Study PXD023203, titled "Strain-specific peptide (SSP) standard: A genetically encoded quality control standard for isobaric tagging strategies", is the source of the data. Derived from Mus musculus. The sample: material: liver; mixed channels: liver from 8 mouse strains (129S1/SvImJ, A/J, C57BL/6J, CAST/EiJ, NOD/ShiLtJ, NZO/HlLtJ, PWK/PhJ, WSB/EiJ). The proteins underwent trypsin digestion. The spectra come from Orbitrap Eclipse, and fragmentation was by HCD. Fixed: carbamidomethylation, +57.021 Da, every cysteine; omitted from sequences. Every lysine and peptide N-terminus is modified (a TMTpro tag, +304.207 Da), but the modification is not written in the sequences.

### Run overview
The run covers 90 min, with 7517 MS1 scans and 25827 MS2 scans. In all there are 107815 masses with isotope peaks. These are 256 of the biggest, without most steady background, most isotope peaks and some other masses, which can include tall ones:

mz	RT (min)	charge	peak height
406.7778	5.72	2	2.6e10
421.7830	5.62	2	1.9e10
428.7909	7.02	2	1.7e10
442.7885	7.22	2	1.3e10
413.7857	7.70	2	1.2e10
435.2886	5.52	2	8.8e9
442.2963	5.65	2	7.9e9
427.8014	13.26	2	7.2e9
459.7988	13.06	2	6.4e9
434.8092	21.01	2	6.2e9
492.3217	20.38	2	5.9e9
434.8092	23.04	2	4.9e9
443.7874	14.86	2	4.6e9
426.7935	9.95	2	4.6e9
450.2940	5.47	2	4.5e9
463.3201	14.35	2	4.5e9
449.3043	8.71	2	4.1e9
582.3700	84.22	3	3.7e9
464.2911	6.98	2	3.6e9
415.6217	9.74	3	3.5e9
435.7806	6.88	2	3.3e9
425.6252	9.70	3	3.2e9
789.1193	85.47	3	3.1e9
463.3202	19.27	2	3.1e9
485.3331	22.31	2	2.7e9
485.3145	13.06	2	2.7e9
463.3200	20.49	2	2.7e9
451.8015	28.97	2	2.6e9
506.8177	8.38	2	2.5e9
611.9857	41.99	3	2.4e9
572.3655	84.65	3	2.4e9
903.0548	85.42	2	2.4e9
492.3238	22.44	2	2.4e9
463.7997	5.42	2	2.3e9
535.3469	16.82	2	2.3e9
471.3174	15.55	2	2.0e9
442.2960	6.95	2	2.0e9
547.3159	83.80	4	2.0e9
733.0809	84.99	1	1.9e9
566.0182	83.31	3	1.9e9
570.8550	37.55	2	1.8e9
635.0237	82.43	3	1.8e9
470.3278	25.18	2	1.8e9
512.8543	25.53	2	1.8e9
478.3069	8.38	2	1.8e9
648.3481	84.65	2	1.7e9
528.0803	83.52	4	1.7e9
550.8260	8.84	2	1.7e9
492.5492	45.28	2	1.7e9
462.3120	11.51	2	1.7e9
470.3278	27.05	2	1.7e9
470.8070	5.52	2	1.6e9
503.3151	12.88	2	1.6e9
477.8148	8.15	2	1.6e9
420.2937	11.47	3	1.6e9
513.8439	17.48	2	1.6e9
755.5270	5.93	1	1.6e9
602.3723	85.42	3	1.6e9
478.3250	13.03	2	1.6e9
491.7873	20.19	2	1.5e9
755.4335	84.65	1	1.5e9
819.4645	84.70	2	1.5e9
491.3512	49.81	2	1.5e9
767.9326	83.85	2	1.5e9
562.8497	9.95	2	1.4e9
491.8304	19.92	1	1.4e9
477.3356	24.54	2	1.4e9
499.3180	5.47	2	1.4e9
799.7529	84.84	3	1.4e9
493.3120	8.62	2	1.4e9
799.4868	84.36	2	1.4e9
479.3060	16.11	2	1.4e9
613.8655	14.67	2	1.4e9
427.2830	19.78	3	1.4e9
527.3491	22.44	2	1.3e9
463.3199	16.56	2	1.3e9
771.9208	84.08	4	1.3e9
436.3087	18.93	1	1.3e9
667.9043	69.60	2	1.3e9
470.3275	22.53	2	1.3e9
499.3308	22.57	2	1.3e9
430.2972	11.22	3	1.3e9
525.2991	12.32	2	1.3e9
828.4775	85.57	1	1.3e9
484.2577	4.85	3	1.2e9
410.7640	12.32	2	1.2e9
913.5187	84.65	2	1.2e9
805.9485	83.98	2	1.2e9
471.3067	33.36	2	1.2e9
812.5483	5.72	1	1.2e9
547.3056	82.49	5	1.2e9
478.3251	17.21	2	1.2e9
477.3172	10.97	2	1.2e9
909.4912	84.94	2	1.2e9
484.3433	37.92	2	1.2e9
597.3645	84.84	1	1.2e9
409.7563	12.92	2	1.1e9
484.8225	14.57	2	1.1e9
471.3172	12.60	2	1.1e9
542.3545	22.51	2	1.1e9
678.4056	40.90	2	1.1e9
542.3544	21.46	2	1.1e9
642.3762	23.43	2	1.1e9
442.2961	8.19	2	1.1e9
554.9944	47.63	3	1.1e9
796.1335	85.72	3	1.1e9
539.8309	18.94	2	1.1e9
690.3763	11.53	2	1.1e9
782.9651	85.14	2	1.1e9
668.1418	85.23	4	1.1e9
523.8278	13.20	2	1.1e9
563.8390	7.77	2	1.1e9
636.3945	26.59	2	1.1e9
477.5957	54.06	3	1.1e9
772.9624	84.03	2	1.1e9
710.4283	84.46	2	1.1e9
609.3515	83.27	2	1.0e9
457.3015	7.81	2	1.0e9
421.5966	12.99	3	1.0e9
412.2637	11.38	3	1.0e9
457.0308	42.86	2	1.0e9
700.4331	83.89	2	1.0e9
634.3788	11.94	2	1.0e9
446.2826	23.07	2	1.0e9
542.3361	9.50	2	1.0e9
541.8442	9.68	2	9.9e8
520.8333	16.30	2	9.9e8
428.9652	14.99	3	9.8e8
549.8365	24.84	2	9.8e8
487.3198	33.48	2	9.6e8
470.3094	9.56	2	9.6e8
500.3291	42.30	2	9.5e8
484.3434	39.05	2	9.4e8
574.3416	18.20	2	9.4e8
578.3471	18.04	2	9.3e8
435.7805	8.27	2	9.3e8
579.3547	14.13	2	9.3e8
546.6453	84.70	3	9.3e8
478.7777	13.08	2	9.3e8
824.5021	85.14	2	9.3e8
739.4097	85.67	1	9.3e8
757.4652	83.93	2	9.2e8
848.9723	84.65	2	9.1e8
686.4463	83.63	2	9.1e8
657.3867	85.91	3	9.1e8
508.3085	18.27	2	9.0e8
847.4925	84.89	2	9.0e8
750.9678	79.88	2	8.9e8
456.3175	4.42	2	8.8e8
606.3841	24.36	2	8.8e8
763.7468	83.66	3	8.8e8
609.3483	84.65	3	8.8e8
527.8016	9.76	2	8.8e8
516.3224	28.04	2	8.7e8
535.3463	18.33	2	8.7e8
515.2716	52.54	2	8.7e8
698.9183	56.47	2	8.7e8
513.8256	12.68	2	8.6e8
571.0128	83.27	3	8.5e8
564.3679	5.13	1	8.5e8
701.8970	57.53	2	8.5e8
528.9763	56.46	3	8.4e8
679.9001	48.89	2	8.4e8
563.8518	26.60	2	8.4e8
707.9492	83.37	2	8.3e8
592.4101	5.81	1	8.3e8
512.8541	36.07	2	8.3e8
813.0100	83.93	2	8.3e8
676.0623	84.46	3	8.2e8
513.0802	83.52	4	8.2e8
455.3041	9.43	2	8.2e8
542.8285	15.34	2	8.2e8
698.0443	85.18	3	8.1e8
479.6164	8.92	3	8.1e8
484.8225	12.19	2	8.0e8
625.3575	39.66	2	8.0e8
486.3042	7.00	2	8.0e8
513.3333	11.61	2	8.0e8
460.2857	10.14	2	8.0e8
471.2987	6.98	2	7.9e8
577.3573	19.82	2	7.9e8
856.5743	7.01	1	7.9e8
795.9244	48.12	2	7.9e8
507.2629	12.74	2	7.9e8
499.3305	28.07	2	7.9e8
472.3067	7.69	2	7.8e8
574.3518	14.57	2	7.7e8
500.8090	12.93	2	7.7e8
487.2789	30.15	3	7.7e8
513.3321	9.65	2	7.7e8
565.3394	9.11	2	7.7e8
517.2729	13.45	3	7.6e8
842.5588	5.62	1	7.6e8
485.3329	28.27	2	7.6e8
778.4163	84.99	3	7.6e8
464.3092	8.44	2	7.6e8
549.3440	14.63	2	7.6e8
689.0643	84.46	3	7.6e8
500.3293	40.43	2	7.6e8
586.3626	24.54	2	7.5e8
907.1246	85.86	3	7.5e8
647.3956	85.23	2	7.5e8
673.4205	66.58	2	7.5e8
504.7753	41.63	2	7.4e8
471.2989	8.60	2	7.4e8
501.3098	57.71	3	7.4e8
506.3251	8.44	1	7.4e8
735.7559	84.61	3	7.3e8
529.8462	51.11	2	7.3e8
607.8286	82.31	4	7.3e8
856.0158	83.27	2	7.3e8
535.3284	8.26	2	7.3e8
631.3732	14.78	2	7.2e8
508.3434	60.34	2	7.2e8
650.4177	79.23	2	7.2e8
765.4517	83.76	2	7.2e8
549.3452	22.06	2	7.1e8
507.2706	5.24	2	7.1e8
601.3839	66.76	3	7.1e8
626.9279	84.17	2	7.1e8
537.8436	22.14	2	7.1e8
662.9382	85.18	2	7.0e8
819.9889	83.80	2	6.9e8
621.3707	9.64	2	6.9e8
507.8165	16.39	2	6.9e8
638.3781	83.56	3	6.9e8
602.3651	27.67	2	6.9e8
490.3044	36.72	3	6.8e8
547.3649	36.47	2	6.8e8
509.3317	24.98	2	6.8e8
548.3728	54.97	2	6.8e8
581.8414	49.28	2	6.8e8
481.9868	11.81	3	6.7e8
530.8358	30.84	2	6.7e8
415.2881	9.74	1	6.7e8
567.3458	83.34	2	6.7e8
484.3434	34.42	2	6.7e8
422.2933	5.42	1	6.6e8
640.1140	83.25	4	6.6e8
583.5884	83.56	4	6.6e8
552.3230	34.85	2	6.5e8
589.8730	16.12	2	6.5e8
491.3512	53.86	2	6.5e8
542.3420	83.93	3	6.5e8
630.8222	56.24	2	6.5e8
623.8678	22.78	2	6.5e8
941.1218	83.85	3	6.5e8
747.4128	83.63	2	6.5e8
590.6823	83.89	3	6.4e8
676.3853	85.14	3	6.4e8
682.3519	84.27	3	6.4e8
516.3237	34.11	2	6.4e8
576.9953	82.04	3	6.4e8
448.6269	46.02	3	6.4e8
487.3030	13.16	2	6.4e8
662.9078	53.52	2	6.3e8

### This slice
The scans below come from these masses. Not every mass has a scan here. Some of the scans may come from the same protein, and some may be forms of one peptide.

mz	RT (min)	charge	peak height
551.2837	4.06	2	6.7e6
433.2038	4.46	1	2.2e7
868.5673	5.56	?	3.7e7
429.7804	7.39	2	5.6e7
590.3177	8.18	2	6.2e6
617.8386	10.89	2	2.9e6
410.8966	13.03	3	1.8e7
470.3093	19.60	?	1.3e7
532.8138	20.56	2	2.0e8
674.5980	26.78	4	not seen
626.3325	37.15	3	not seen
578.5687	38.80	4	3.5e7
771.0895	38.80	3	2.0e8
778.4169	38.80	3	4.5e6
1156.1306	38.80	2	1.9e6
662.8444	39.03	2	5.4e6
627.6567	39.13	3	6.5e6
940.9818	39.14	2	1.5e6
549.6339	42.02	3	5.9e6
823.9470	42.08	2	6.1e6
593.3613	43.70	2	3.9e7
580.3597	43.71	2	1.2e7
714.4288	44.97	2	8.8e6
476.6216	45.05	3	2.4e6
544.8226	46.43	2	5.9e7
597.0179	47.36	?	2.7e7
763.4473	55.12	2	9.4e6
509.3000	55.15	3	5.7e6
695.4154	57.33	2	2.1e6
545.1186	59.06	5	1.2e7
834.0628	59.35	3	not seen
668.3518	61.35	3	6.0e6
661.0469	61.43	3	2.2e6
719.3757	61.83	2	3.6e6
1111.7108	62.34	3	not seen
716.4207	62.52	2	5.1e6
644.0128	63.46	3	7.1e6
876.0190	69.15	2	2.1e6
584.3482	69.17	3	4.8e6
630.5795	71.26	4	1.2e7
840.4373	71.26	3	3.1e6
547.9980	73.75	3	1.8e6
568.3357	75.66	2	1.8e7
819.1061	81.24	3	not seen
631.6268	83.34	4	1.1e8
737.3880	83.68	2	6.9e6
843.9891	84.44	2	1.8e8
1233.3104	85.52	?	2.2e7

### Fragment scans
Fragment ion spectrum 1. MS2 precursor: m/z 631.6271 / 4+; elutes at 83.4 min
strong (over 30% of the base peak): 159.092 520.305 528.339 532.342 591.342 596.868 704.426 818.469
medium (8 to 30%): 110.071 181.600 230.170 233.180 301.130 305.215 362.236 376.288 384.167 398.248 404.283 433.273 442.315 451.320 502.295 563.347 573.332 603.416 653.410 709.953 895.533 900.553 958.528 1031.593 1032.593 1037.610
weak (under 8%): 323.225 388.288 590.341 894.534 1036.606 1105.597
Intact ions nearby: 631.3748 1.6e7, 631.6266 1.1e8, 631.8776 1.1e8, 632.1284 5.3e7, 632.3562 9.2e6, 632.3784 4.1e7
Assigned peaks: y1 +K at 451.320 | y2++ +K at 442.315 | y4++ +GD at 528.339 | y5++ +H at 596.868 | y5+++ at 398.248 | y6++ +I at 653.410 | y7++ +L at 709.953 | b1 +G at 362.236 | b2 +A at 433.273 | b3 +S at 520.305 | b4 +A at 591.342 | b5 +I at 704.426 | b6 +N at 818.469 | b8 +WT at 1105.597 | y13-NH3++ at 1037.610 | b3-H2O at 502.295 | b4-H2O at 573.332 | a4 at 563.347 | internal NW at 301.130 | imm H at 110.071 | imm W at 159.092 | cleaved tag at 305.215
Proposed sequence: GASAINWTLIHGDKK
Confidence: 99%

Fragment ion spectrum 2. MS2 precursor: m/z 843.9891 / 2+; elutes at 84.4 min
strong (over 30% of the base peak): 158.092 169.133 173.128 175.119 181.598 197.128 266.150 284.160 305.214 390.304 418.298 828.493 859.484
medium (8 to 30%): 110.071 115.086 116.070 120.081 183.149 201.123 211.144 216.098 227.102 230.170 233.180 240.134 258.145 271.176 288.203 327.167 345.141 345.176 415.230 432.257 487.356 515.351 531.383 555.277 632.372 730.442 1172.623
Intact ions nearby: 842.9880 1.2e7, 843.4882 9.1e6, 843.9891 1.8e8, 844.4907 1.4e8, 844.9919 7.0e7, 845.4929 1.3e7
Assigned peaks: y1 +R at 175.119 | y2 +L at 288.203 | y4 +GS at 432.257 | y6 +SL at 632.372 | y8 +PV at 828.493 | y12 at 1172.623 | b2 +PL at 515.351 | b5 +TGG at 730.442 | b6 +E at 859.484 | y1-NH3 at 158.092 | y2-NH3 at 271.176 | y4-NH3 at 415.230 | a2 at 487.356 | internal TGG at 216.098 | internal SLG-H2O at 240.134 | internal SLG at 258.145 | internal PVS-H2O at 266.150 | internal PVS at 284.160 | internal TGGE at 345.141 | internal SLGS at 345.176 | cleaved tag at 305.214
Proposed sequence: PLTGGEPVSLGSLR
Confidence: 99%

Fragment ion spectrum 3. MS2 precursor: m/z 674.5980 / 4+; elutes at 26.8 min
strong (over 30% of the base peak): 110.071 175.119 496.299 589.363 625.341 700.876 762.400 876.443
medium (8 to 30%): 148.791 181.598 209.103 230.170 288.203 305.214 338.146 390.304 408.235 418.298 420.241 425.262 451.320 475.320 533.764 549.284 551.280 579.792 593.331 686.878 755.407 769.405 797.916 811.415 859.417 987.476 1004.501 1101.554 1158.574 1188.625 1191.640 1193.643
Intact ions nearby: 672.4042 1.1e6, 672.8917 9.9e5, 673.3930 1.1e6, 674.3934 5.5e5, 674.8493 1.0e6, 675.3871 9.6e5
Assigned peaks: y1 +R at 175.119 | y2 +L at 288.203 | y3 +H at 425.262 | y4 +A at 496.299 | y5 +E at 625.341 | y6 +H at 762.400 | y7 +N at 876.443 | y8 +Q at 1004.501 | y9 +P at 1101.554 | y9++ at 551.280 | y10 +G at 1158.574 | y10++ at 579.792 | b1 +I at 418.298 | b2 +G at 475.320 | b3 +N at 589.363 | b8++ at 593.331 | b10++ +TN at 700.876 | b11++ +H at 769.405 | b12++ +G at 797.916 | y3-NH3 at 408.235 | y7-NH3 at 859.417 | y8-NH3 at 987.476 | a1 at 390.304 | internal AH at 209.103 | internal HEA at 338.146 | imm H at 110.071 | cleaved tag at 305.214
Proposed sequence: IGNPLDRDTNHGPQNHEAHLR
Confidence: 99%

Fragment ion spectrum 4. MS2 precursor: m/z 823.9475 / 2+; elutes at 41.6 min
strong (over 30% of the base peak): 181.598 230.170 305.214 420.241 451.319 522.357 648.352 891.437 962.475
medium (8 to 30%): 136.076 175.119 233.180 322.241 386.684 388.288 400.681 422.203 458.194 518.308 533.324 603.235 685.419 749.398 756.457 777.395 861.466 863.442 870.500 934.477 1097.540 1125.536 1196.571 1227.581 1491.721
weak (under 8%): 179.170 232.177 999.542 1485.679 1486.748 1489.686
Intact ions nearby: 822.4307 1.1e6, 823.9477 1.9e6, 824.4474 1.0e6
Assigned peaks: y1 +K at 451.319 | y2 +A at 522.357 | y3 +Y at 685.419 | y4 +A at 756.457 | y5 +N at 870.500 | y6 +E at 999.542 | b1 +D at 420.241 | b2 +I at 533.324 | b3 +D at 648.352 | b4 +E at 777.395 | b5 +N at 891.437 | b6 +A at 962.475 | b7 +Y at 1125.536 | b8 +A at 1196.571 | y7-NH3 at 1097.540 | a4 at 749.398 | a5 at 863.442 | a6 at 934.477 | imm Y at 136.076 | cleaved tag at 305.214
Proposed sequence: DIDENAYAK
Confidence: 99%

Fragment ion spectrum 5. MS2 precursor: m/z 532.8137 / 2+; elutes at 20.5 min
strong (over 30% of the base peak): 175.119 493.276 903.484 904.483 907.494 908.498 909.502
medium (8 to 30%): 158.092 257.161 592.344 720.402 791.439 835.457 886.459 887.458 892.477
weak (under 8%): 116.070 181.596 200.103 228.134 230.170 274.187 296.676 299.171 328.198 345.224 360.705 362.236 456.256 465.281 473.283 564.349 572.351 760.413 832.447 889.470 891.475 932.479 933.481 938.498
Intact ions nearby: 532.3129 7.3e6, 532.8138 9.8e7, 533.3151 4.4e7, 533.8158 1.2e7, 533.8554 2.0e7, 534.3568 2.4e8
Assigned peaks: y1 +R at 175.119 | y2 +V at 274.187 | y3 +A at 345.224 | y4 +Q at 473.283 | y5 +V at 572.351 | b1 +G at 362.236 | b2 +M at 493.276 | b3 +V at 592.344 | b4 +Q at 720.402 | b5 +A at 791.439 | y1-NH3 at 158.092 | y2-NH3 at 257.161 | y3-NH3 at 328.198 | y4-NH3 at 456.256 | a2 at 465.281 | a3 at 564.349 | internal VQA at 299.171
Proposed sequence: GMVQAVR
Confidence: 99%

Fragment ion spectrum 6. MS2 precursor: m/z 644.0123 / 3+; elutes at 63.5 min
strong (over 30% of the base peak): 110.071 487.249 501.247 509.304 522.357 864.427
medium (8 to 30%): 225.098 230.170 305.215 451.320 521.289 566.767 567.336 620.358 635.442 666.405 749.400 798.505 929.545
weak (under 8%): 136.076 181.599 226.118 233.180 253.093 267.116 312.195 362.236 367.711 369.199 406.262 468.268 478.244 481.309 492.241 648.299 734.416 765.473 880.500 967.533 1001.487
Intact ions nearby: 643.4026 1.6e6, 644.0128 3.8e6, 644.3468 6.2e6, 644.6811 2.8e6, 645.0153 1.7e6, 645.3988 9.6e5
Assigned peaks: y1 +K at 451.320 | y2 +A at 522.357 | y3 +I at 635.442 | y4 +Y at 798.505 | y5 +M at 929.545 | b1 +T at 406.262 | b2 +D at 521.289 | b3 +V at 620.358 | b4 +E at 749.400 | b5 +D at 864.427 | b6 +H at 1001.487 | b6++ at 501.247 | b7++ +M at 566.767 | b8++ +Y at 648.299 | b6-H2O++ at 492.241 | internal DH-CO at 225.098 | internal DH at 253.093 | imm H at 110.071 | imm Y at 136.076 | cleaved tag at 305.215
Proposed sequence: TDVEDHMYIAK
Confidence: 99%

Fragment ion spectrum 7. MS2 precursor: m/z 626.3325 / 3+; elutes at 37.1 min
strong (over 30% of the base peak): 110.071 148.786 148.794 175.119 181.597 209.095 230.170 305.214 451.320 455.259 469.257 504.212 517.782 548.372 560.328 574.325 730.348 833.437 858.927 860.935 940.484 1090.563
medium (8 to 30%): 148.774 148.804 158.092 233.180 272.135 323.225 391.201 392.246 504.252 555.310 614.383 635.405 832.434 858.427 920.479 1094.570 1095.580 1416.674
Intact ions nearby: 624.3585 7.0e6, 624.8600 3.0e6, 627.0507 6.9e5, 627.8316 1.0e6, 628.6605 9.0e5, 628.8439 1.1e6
Assigned peaks: y1 +R at 175.119 | y4 +NTN at 504.252 | y6 +PE at 730.348 | y8 +PL at 940.484 | y12 at 1416.674 | b5++ at 469.257 | b6++ +P at 517.782 | b7++ +L at 574.325 | y1-NH3 at 158.092 | y2-NH3 at 272.135 | b5-NH3 at 920.479 | cleaved tag at 305.214
Proposed sequence: RFEAEPLPENTNR
Confidence: 99%

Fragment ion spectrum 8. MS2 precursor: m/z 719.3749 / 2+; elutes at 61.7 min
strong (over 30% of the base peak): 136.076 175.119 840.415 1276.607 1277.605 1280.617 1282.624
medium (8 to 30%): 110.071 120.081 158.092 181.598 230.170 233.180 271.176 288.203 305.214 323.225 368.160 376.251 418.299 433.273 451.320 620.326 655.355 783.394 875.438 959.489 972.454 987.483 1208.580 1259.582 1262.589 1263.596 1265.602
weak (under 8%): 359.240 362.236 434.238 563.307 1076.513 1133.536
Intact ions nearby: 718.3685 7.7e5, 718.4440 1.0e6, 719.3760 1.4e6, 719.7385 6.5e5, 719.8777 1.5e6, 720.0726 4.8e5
Assigned peaks: y1 +R at 175.119 | y2 +L at 288.203 | y5 +GFY at 655.355 | y7 +GY at 875.438 | y9 +SN at 1076.513 | b1 +G at 362.236 | b3 +SN at 563.307 | b4 +G at 620.326 | b5 +Y at 783.394 | b6 +G at 840.415 | b7 +F at 987.483 | y1-NH3 at 158.092 | y2-NH3 at 271.176 | y3-NH3 at 434.238 | y8-NH3 at 972.454 | a7 at 959.489 | internal YGF at 368.160 | imm F at 120.081 | imm Y at 136.076 | cleaved tag at 305.214
Proposed sequence: GSNGYGFYLR
Confidence: 99%

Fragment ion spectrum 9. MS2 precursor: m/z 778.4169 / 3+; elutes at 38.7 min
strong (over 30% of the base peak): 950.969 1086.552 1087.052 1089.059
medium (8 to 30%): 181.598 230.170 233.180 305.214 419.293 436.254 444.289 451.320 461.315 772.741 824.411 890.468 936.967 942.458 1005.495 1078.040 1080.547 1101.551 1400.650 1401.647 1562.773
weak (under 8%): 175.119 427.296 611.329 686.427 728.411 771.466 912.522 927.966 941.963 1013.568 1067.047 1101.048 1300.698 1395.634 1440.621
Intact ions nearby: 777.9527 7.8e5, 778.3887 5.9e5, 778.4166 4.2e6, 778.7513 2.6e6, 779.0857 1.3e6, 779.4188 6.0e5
Assigned peaks: nothing assigned
Proposed sequence: unidentified

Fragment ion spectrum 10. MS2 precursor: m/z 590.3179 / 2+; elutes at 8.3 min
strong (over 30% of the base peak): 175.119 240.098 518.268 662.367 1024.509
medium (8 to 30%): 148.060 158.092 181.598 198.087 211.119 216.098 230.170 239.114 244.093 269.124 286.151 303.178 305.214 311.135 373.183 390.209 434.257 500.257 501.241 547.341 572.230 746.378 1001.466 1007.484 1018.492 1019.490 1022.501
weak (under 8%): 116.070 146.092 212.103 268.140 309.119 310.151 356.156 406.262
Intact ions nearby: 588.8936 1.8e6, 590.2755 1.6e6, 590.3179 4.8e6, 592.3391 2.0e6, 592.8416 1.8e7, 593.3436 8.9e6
Assigned peaks: y1 +R at 175.119 | y2 +Q at 303.178 | y3 +S at 390.209 | y4 +Q at 518.268 | y6 +LD at 746.378 | b1 +E at 434.257 | b2 +L at 547.341 | b3 +D at 662.367 | y1-NH3 at 158.092 | y2-NH3 at 286.151 | y3-NH3 at 373.183 | y4-H2O at 500.257 | y4-NH3 at 501.241 | a1 at 406.262 | internal QS-H2O at 198.087 | internal QS at 216.098 | internal DQ at 244.093 | cleaved tag at 305.214
Proposed sequence: ELDQSQR
Confidence: 99%

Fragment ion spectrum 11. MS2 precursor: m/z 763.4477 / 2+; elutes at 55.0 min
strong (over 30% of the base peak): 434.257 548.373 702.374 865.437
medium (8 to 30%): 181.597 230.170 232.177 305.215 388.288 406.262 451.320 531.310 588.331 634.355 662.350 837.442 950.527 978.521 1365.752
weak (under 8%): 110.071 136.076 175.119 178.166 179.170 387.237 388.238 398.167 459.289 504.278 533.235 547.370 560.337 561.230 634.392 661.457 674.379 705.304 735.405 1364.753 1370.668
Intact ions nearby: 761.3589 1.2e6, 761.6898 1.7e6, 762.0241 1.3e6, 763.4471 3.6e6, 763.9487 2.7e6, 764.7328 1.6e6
Assigned peaks: y1 +K at 451.320 | y2 +P at 548.373 | y3 +L at 661.457 | b2 +PG at 459.289 | b3 +E at 588.331 | b4 +N at 702.374 | b5 +Y at 865.437 | b6 +L at 978.521 | a3 at 560.337 | a4 at 674.379 | a5 at 837.442 | a6 at 950.527 | imm Y at 136.076 | cleaved tag at 305.215
Proposed sequence: PGENYLPK
Confidence: 90%

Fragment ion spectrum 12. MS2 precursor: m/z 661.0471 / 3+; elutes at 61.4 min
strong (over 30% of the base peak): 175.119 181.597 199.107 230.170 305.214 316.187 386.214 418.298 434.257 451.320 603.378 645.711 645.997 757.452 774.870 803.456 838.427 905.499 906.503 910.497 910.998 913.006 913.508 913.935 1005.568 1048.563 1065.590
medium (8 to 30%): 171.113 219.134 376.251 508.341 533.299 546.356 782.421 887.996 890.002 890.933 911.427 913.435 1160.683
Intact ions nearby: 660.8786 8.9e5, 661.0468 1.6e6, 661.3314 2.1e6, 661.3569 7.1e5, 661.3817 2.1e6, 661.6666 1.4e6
Assigned peaks: y1 +R at 175.119 | y3 +PN at 386.214 | y9 at 1065.590 | y9++ at 533.299 | y14++ at 782.421 | b1 +I at 418.298 | b2 +Q at 546.356 | b3 +G at 603.378 | b5 +AT(fo) at 803.456 | y7-NH3 at 838.427 | y9-NH3 at 1048.563 | cleaved tag at 305.214
Proposed sequence: IQGAT(fo)IPINQARPNR
Confidence: 85%

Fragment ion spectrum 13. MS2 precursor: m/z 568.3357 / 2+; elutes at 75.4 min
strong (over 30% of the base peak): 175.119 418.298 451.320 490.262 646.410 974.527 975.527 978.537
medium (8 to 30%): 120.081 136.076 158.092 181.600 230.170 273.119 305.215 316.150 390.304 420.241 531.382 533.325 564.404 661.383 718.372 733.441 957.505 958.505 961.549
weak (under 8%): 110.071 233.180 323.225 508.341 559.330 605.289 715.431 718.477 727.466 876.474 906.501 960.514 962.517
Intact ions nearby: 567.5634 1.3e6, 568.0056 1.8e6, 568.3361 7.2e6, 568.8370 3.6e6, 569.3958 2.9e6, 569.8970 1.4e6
Assigned peaks: y1 +R at 175.119 | y4 +SLD at 490.262 | y5 +D at 605.289 | y6 +L at 718.372 | b1 +I at 418.298 | b2 +L at 531.382 | b3 +D at 646.410 | b4 +S at 733.441 | b6 +LD at 961.549 | y1-NH3 at 158.092 | y2-NH3 at 273.119 | b4-H2O at 715.431 | a1 at 390.304 | precursor-H2O++ at 559.330 | internal LDS at 316.150 | cleaved tag at 305.215
Proposed sequence: ILDSLDR
Confidence: 95%

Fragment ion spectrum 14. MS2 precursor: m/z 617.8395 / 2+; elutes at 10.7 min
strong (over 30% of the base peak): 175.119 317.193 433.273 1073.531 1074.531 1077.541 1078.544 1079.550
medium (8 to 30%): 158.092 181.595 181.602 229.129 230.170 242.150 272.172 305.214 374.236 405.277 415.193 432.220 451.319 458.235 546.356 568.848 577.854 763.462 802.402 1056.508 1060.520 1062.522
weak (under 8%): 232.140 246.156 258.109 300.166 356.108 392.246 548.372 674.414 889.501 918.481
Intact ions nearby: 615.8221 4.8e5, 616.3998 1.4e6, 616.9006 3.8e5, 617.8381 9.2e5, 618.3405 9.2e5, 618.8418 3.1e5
Assigned peaks: y1 +R at 175.119 | y2 +A at 246.156 | y3 +A at 317.193 | y4 +D at 432.220 | y7 +LQE at 802.402 | b1 +Q at 433.273 | b2 +L at 546.356 | b3 +Q at 674.414 | b5 +ED at 918.481 | y1-NH3 at 158.092 | y2-NH3 at 229.129 | y3-NH3 at 300.166 | y4-NH3 at 415.193 | a1 at 405.277 | internal LQ at 242.150 | internal QE at 258.109 | cleaved tag at 305.214
Proposed sequence: QLQEDAAR
Confidence: 99%

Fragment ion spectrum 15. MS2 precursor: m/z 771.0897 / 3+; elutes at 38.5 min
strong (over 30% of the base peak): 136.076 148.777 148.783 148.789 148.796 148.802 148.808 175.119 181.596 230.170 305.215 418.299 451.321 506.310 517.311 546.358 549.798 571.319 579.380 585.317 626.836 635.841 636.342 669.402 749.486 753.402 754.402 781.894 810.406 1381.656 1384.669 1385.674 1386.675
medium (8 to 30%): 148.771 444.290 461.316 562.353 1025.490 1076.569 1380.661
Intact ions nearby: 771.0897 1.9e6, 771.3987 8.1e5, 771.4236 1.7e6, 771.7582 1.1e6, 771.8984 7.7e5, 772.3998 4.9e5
Assigned peaks: y1 +K at 451.321 | y2 +Q at 579.380 | y4 +GI at 749.486 | b1 +R at 461.316 | b7++ at 549.798 | b8++ +A at 585.317 | b9++ +T at 635.841 | b11++ +YE at 781.894 | b12++ +G at 810.406 | y2-NH3 at 562.353 | b3-NH3 at 669.402 | b9-H2O++ at 626.836 | imm Y at 136.076 | cleaved tag at 305.215 | b9++ isotope at 636.342
Proposed sequence: RPQPEEGATYEGIQK
Confidence: 99%

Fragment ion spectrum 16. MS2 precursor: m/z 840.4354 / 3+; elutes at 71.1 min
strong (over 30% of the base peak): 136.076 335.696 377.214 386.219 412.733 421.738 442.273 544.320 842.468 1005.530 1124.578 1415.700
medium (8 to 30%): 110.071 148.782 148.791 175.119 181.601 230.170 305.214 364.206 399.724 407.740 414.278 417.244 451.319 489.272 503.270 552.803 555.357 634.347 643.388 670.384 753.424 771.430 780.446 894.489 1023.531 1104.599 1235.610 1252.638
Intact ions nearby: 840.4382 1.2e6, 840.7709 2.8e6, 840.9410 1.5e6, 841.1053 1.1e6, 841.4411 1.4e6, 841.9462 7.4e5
Assigned peaks: y1 +R at 175.119 | y5 at 544.320 | y6 +V at 643.388 | y7 +H at 780.446 | y8 +N at 894.489 | y9 +E at 1023.531 | y10 +T at 1124.578 | y11 +Q at 1252.638 | y12 +Y at 1415.700 | b1 +H at 442.273 | b2 +I at 555.357 | b3 +D at 670.384 | b3++ at 335.696 | b4 +T at 771.430 | b4++ at 386.219 | b5 +A at 842.468 | b5++ at 421.738 | b6 +Y at 1005.530 | b6++ at 503.270 | b7 +V at 1104.599 | b7++ at 552.803 | y11-NH3 at 1235.610 | b4-H2O at 753.424 | b4-H2O++ at 377.214 | b5-H2O++ at 412.733 | a1 at 414.278 | imm H at 110.071 | imm Y at 136.076 | cleaved tag at 305.214
Proposed sequence: HIDTAYVYQTENHVGQAIR
Confidence: 99%

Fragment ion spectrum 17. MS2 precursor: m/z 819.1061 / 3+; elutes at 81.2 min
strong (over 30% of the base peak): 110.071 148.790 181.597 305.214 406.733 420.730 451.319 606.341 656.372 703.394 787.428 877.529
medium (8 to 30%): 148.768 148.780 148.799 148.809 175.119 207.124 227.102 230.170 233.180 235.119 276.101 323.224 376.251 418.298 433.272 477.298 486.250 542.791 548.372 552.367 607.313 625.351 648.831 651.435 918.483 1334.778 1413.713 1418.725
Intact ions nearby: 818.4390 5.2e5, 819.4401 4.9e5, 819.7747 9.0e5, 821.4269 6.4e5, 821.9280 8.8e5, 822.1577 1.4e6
Assigned peaks: y1 +K at 451.319 | y2 +T at 552.367 | y3 +V at 651.435 | y5 +PE at 877.529 | b1 +A at 376.251 | b2 +T at 477.298 | b3 +E at 606.341 | b4 +P at 703.394 | b5++ +H at 420.730 | b6++ +M at 486.250 | b7++ +L at 542.791 | b8++ +E at 607.313 | b9-H2O++ at 648.831 | internal PH-CO at 207.124 | internal EP at 227.102 | internal PH at 235.119 | imm H at 110.071 | cleaved tag at 305.214
Proposed sequence: ATEPHMLETYTPEVTK
Confidence: 99%

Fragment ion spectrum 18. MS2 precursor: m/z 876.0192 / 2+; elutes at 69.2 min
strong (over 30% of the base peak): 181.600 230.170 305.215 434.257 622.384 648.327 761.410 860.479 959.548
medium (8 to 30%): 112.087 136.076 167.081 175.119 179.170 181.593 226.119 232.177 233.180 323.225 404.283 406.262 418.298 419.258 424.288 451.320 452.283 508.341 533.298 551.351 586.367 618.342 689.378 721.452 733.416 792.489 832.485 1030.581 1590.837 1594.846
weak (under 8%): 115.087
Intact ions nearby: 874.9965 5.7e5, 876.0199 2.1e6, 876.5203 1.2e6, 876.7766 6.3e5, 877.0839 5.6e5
Assigned peaks: y1 +K at 451.320 | y2 +G at 508.341 | y3 +N at 622.384 | y4 +V at 721.452 | y5 +A at 792.489 | b1 +N at 419.258 | b2 +N at 533.298 | b3 +D at 648.327 | b4 +L at 761.410 | b5 +V at 860.479 | b6 +V at 959.548 | b7 +A at 1030.581 | a4 at 733.416 | a5 at 832.485 | cleaved tag at 305.215
Proposed sequence: NNDLVVAVNGK
Confidence: 99%

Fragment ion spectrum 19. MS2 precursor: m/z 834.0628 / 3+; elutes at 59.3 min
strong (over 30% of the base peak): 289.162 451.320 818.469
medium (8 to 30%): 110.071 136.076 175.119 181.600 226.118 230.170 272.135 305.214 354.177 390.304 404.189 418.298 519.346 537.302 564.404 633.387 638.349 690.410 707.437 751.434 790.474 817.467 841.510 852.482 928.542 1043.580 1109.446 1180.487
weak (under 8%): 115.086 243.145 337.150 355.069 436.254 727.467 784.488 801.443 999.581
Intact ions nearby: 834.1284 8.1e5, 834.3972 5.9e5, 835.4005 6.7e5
Assigned peaks: y1 +R at 175.119 | y2 +N at 289.162 | y3 +D at 404.189 | y9 at 1109.446 | y10 +A at 1180.487 | b1 +M at 436.254 | b2 +T at 537.302 | b3 +T at 638.349 | b4 +L at 751.434 | b5 +T at 852.482 | y2-NH3 at 272.135 | imm H at 110.071 | imm Y at 136.076 | cleaved tag at 305.214
Proposed sequence: MTTLTPAYHAENYSPDDNR
Confidence: 99%
Likely co-fragmented peptide: ITNGQPQQTTGAASGGYIK (3+), giving y1 at 451.320 | b2 at 519.346 | y2 at 564.404 | b3 at 633.387 | b4 at 690.410 | y3 at 727.467 | y4 at 784.488 | b5 at 818.469 | y5 at 841.510 | y6 at 928.542 | y7 at 999.581 | b7 at 1043.580

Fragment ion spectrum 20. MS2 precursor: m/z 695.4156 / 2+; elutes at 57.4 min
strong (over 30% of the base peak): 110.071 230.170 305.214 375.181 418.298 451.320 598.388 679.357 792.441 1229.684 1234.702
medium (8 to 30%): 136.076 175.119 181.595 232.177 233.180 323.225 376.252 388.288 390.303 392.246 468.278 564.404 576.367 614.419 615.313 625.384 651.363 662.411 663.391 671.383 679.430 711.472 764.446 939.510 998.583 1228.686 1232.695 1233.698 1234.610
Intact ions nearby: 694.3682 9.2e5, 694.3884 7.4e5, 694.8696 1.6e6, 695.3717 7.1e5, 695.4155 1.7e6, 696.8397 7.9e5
Assigned peaks: y1 +K at 451.320 | y2 +F at 598.388 | y3 +I at 711.472 | y6 +TGE at 998.583 | b1 +S at 392.246 | b4 +TGE at 679.357 | b5 +I at 792.441 | b6 +F at 939.510 | a4 at 651.363 | a5 at 764.446 | cleaved tag at 305.214
Proposed sequence: STGEIFK
Confidence: 95%

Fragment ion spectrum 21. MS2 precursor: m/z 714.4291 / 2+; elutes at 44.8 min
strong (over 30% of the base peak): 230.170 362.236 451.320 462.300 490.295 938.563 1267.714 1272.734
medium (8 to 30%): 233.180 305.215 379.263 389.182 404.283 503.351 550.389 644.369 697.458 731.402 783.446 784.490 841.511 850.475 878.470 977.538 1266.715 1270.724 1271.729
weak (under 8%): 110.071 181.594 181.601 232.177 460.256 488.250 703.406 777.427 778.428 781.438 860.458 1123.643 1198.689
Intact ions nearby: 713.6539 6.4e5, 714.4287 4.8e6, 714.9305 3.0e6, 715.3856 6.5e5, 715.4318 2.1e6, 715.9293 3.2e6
Assigned peaks: y1 +K at 451.320 | y2 +V at 550.389 | y3 +F at 697.458 | y4 +S at 784.490 | y5 +G at 841.511 | y6 +P at 938.563 | b1 +G at 362.236 | b2 +Q at 490.295 | b4 +PG at 644.369 | b5 +S at 731.402 | b6 +F at 878.470 | b7 +V at 977.538 | b6-H2O at 860.458 | a2 at 462.300 | a5 at 703.406 | a6 at 850.475 | internal PGSF at 389.182 | internal PGSFV at 488.250 | cleaved tag at 305.215
Proposed sequence: GQPGSFVK
Confidence: 99%

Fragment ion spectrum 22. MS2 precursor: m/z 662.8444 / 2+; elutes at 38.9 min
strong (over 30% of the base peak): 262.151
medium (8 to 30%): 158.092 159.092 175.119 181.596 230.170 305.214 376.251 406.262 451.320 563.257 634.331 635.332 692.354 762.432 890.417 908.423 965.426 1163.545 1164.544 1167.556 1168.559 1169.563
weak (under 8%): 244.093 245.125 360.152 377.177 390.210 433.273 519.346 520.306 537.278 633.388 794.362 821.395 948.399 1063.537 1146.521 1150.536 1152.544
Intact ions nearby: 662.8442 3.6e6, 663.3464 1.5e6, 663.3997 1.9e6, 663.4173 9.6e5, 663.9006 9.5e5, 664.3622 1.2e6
Assigned peaks: y1 +R at 175.119 | y2 +S at 262.151 | y3 +D at 377.177 | y4 +W at 563.257 | b1 +T at 406.262 | b2 +L at 519.346 | b3 +N at 633.388 | b4 +E at 762.432 | b6 +WD at 1063.537 | y1-NH3 at 158.092 | y2-NH3 at 245.125 | y3-NH3 at 360.152 | internal NE at 244.093 | imm W at 159.092 | cleaved tag at 305.214
Proposed sequence: TLNEWDSR
Confidence: 99%

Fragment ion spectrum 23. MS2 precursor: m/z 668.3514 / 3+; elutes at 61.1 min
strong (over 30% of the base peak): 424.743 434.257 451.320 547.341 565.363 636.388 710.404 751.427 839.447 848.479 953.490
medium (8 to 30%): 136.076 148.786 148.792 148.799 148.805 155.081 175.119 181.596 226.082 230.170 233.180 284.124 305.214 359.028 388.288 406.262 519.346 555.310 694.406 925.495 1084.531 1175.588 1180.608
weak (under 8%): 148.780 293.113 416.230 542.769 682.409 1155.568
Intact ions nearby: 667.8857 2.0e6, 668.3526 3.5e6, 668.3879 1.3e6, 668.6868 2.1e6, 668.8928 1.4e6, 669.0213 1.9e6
Assigned peaks: y1 +K at 451.320 | y2 +N at 565.363 | y3 +E at 694.406 | y4 +G at 751.427 | y5 +P at 848.479 | y5++ at 424.743 | b1 +E at 434.257 | b2 +I at 547.341 | b3 +Y at 710.404 | b4 +E at 839.447 | b5 +N at 953.490 | b6 +M at 1084.531 | b7 +A at 1155.568 | y5-NH3++ at 416.230 | a1 at 406.262 | a2 at 519.346 | a3 at 682.409 | a5 at 925.495 | internal PG at 155.081 | internal PGE at 284.124 | internal YE at 293.113 | imm Y at 136.076 | cleaved tag at 305.214
Proposed sequence: EIYENMAPGENK
Confidence: 99%

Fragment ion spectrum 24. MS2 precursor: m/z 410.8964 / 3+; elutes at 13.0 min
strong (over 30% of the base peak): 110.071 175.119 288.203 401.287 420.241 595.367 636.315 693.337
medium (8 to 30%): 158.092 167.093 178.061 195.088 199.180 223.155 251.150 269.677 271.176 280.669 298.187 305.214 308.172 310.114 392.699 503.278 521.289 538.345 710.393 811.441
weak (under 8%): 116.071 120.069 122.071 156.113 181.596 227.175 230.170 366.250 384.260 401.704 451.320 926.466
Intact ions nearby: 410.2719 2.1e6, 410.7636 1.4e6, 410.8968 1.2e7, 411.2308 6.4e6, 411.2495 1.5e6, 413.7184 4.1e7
Assigned peaks: y1 +R at 175.119 | y2 +I at 288.203 | y3 +L at 401.287 | y4 +H at 538.345 | y4++ at 269.677 | y5 +G at 595.367 | y5++ at 298.187 | y6 +D at 710.393 | y7 +T at 811.441 | b1 +D at 420.241 | b2 +T at 521.289 | b3 +D at 636.315 | b4 +G at 693.337 | y1-NH3 at 158.092 | y2-NH3 at 271.176 | y3-NH3 at 384.260 | b2-H2O at 503.278 | internal GH-CO at 167.093 | internal GH at 195.088 | internal LI-CO at 199.180 | internal HL-CO at 223.155 | internal LI at 227.175 | internal HL at 251.150 | internal GHL at 308.172 | internal DGH at 310.114 | imm H at 110.071 | cleaved tag at 305.214
Proposed sequence: DTDGHLIR
Confidence: 99%

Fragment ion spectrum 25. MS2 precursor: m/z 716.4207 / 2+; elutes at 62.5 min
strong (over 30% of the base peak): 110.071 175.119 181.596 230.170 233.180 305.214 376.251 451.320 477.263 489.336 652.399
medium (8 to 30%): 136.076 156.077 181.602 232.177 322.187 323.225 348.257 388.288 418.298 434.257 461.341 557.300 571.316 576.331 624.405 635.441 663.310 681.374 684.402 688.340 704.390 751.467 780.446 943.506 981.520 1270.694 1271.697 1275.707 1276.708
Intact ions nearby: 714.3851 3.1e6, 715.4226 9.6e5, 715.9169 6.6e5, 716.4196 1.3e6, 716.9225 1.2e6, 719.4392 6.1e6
Assigned peaks: y1 +K at 451.320 | y3 +S(fo)D at 681.374 | y4 +V at 780.446 | y5 +Y at 943.506 | b1 +A at 376.251 | b2 +L at 489.336 | b3 +Y at 652.399 | b4 +V at 751.467 | b6 +S(fo)D at 981.520 | a1 at 348.257 | a2 at 461.341 | a3 at 624.405 | imm Y at 136.076 | cleaved tag at 305.214
Proposed sequence: ALYVS(fo)DK
Confidence: 85%

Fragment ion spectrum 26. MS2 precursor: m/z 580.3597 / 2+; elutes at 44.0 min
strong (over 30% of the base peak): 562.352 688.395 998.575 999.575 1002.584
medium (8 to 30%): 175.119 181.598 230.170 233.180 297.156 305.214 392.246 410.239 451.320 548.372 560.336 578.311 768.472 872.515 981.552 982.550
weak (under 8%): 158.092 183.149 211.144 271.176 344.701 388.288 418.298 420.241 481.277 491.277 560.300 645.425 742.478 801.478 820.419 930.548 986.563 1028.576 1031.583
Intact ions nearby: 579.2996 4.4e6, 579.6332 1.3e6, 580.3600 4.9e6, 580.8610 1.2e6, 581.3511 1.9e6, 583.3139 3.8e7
Assigned peaks: y1 +R at 175.119 | y7 at 768.472 | b1 +S at 392.246 | b3 +PA at 560.336 | b4 +Q at 688.395 | b5 +I at 801.478 | b6 +A at 872.515 | y1-NH3 at 158.092 | y2-NH3 at 271.176 | internal PAQ at 297.156 | internal PAQI at 410.239 | internal PAQIA at 481.277 | cleaved tag at 305.214
Proposed sequence: SPAQIALR
Confidence: 99%

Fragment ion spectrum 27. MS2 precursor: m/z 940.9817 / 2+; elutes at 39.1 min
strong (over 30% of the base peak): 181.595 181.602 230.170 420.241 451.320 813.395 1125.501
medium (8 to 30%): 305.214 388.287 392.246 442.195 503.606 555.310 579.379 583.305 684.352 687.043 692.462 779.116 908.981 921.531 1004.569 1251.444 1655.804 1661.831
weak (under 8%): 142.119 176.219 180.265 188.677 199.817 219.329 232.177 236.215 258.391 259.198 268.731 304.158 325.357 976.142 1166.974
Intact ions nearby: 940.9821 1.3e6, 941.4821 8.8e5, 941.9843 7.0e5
Assigned peaks: y1 +K at 451.320 | y2 +Q at 579.379 | y3 +L at 692.462 | y5 +ND at 921.531 | b1 +D at 420.241 | b2 +Y at 583.305 | b3 +T at 684.352 | b4 +E at 813.395 | y6-CH4SO at 1004.569 | b7-CH4SO at 1125.501 | a1 at 392.246 | a2 at 555.310 | precursor-CH4SO++ at 908.981 | cleaved tag at 305.214
Proposed sequence: DYTEM(ox)NDLQK
Confidence: 99%

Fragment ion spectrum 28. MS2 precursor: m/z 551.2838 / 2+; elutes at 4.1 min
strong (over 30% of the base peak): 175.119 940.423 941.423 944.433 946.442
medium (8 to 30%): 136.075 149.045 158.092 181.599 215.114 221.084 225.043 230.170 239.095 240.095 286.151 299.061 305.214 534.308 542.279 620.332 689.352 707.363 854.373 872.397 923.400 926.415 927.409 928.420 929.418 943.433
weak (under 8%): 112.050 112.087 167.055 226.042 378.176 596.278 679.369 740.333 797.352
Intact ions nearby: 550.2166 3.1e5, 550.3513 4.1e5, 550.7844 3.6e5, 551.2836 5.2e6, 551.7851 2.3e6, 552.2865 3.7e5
Assigned peaks: y1 +R at 175.119 | y6 at 596.278 | y8 +GS at 740.333 | b5 at 620.332 | b6 +S at 707.363 | y1-NH3 at 158.092 | y2-NH3 at 215.114 | y3-NH3 at 378.176 | b6-H2O at 689.352 | a6 at 679.369 | precursor-H2O++ at 542.279 | imm R-NH3 at 112.087 | imm Y at 136.075 | cleaved tag at 305.214
Proposed sequence: GGSGGSYGR
Confidence: 99%

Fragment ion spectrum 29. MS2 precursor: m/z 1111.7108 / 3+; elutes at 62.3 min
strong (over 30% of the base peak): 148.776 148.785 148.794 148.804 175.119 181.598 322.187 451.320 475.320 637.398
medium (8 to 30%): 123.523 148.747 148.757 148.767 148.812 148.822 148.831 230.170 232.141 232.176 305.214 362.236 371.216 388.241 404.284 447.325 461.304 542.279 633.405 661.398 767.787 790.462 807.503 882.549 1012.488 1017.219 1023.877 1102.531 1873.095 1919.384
Assigned peaks: nothing assigned
Proposed sequence: unassigned

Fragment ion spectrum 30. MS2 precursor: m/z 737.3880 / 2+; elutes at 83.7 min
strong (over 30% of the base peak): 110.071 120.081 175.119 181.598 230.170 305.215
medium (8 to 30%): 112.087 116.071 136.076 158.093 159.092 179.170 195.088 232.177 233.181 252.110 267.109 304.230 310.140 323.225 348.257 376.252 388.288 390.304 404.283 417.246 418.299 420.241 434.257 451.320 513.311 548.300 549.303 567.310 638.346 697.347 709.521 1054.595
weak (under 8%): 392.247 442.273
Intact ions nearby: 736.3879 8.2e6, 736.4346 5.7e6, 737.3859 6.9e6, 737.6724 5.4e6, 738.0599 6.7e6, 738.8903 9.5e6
Assigned peaks: nothing assigned
Proposed sequence: not identified

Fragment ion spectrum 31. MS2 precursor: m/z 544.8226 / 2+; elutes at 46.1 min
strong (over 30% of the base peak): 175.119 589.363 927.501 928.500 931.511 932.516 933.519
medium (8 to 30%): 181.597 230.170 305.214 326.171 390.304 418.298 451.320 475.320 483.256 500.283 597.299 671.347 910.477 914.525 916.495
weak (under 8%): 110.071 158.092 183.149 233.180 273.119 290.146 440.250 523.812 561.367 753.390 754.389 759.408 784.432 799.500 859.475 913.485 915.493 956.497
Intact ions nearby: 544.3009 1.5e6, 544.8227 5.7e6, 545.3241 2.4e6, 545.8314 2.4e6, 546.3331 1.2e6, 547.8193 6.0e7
Against scan 3, the neutral mass is about 1606.73 Da lighter. Shared peaks include scan 3's b1, b2, b3 and y1.
Assigned peaks: y1 +R at 175.119 | y2 +D at 290.146 | y4 +PL at 500.283 | y6 +GN at 671.347 | b1 +I at 418.298 | b2 +G at 475.320 | b3 +N at 589.363 | b5 +PL at 799.500 | b6 +D at 914.525 | y1-NH3 at 158.092 | y2-NH3 at 273.119 | y4-NH3 at 483.256 | y5-NH3 at 597.299 | a1 at 390.304 | a3 at 561.367 | internal PLD at 326.171 | cleaved tag at 305.214
Proposed sequence: IGNPLDR
Confidence: 99%

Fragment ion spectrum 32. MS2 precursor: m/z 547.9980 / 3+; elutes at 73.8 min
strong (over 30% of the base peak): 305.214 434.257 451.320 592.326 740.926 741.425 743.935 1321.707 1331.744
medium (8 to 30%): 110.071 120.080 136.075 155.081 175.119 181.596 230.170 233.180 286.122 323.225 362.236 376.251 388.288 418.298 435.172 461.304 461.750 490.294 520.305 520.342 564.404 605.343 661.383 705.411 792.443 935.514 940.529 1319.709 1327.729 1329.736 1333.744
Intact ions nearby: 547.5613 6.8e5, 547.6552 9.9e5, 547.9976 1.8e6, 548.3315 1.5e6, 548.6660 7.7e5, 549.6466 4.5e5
Assigned peaks: nothing assigned
Proposed sequence: unknown

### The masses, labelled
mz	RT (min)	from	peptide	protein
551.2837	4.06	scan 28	GGSGGSYGR	KRT9 of Homo sapiens (or a close relative), a contaminant
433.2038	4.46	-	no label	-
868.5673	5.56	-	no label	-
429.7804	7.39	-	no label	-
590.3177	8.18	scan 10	ELDQSQR	Pdzk1
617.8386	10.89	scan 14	QLQEDAAR	Sptbn1
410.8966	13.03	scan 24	DTDGHLIR	Pdzk1
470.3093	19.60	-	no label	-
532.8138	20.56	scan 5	GMVQAVR	Aldh1l1
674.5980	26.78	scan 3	IGNPLDRDTNHGPQNHEAHLR	Aldh1l1
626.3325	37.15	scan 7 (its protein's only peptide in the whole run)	RFEAEPLPENTNR	Pi4k2a (rests on one peptide)
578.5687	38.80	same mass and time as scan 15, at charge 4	RPQPEEGATYEGIQK	Aldh1l1
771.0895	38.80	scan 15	RPQPEEGATYEGIQK	Aldh1l1
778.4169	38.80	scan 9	no label	-
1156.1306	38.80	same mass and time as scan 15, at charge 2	RPQPEEGATYEGIQK	Aldh1l1
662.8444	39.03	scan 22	TLNEWDSR	Eif3d
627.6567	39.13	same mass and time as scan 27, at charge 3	DYTEM(ox)NDLQK	Gpx1
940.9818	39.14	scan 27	DYTEM(ox)NDLQK	Gpx1
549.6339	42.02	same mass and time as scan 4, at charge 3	DIDENAYAK	Psmd2
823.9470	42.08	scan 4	DIDENAYAK	Psmd2
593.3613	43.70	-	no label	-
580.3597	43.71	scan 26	SPAQIALR	Akr1c19
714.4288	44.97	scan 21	GQPGSFVK	Pdzk1
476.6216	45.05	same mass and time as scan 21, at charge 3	GQPGSFVK	Pdzk1
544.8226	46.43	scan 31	IGNPLDR	Aldh1l1
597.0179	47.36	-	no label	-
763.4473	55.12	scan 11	PGENYLPK	-
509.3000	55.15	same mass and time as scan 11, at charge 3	PGENYLPK	-
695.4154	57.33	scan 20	STGEIFK	Cast
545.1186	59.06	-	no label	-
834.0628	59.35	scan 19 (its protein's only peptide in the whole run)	MTTLTPAYHAENYSPDDNR	Nadsyn1 (rests on one peptide)
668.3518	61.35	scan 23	EIYENMAPGENK	Psmd2
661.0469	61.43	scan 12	IQGAT(fo)IPINQARPNR	Aldh1l1
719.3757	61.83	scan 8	GSNGYGFYLR	Pdzk1
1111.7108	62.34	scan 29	no label	-
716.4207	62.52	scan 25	ALYVS(fo)DK	Aldh1l1
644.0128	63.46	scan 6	TDVEDHMYIAK	Aldh1l1
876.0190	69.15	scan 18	NNDLVVAVNGK	Pdzk1
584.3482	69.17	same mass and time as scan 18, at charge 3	NNDLVVAVNGK	Pdzk1
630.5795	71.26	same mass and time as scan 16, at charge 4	HIDTAYVYQTENHVGQAIR	Akr1c19
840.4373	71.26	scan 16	HIDTAYVYQTENHVGQAIR	Akr1c19
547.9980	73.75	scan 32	no label	-
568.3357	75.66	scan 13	ILDSLDR	Akr1c19
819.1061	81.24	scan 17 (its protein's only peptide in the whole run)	ATEPHMLETYTPEVTK	Xpo7 (rests on one peptide)
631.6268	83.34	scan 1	GASAINWTLIHGDKK	Aldh1l1
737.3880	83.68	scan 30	no label	-
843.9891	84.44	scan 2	PLTGGEPVSLGSLR	Gpx1
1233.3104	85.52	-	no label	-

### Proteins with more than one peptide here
- Scans 1, 3, 5, 6, 12, 15, 25 and 31: 8 peptides of Cytosolic 10-formyltetrahydrofolate dehydrogenase (Aldh1l1, Q8R0Y6). These scans cover residues 115-129, 175-181, 191-205, 540-554, 736-756, 792-802 and 846-852 of its 902 residues.
- Scans 2 and 27: 2 peptides of Glutathione peroxidase 1 (Gpx1, P11352). These scans cover residues 21-34 and 53-62 of its 201 residues.
- Scans 4 and 23: 2 peptides of 26S proteasome non-ATPase regulatory subunit 2 (Psmd2, Q8VDM4). These scans cover residues 108-119 and 220-228 of its 908 residues.
- Scans 8, 10, 18, 21 and 24: 5 peptides of Na(+)/H(+) exchange regulatory cofactor NHE-RF3 (Pdzk1, Q9JIL4). These scans cover residues 29-36, 104-110, 249-258, 284-294 and 397-404 of its 519 residues.
- Scans 13, 16 and 26: 3 peptides of Aldo-keto reductase family 1, member C19 (Akr1c19, G3X9Y6). These scans cover residues 48-66, 251-258 and 295-301 of its 323 residues.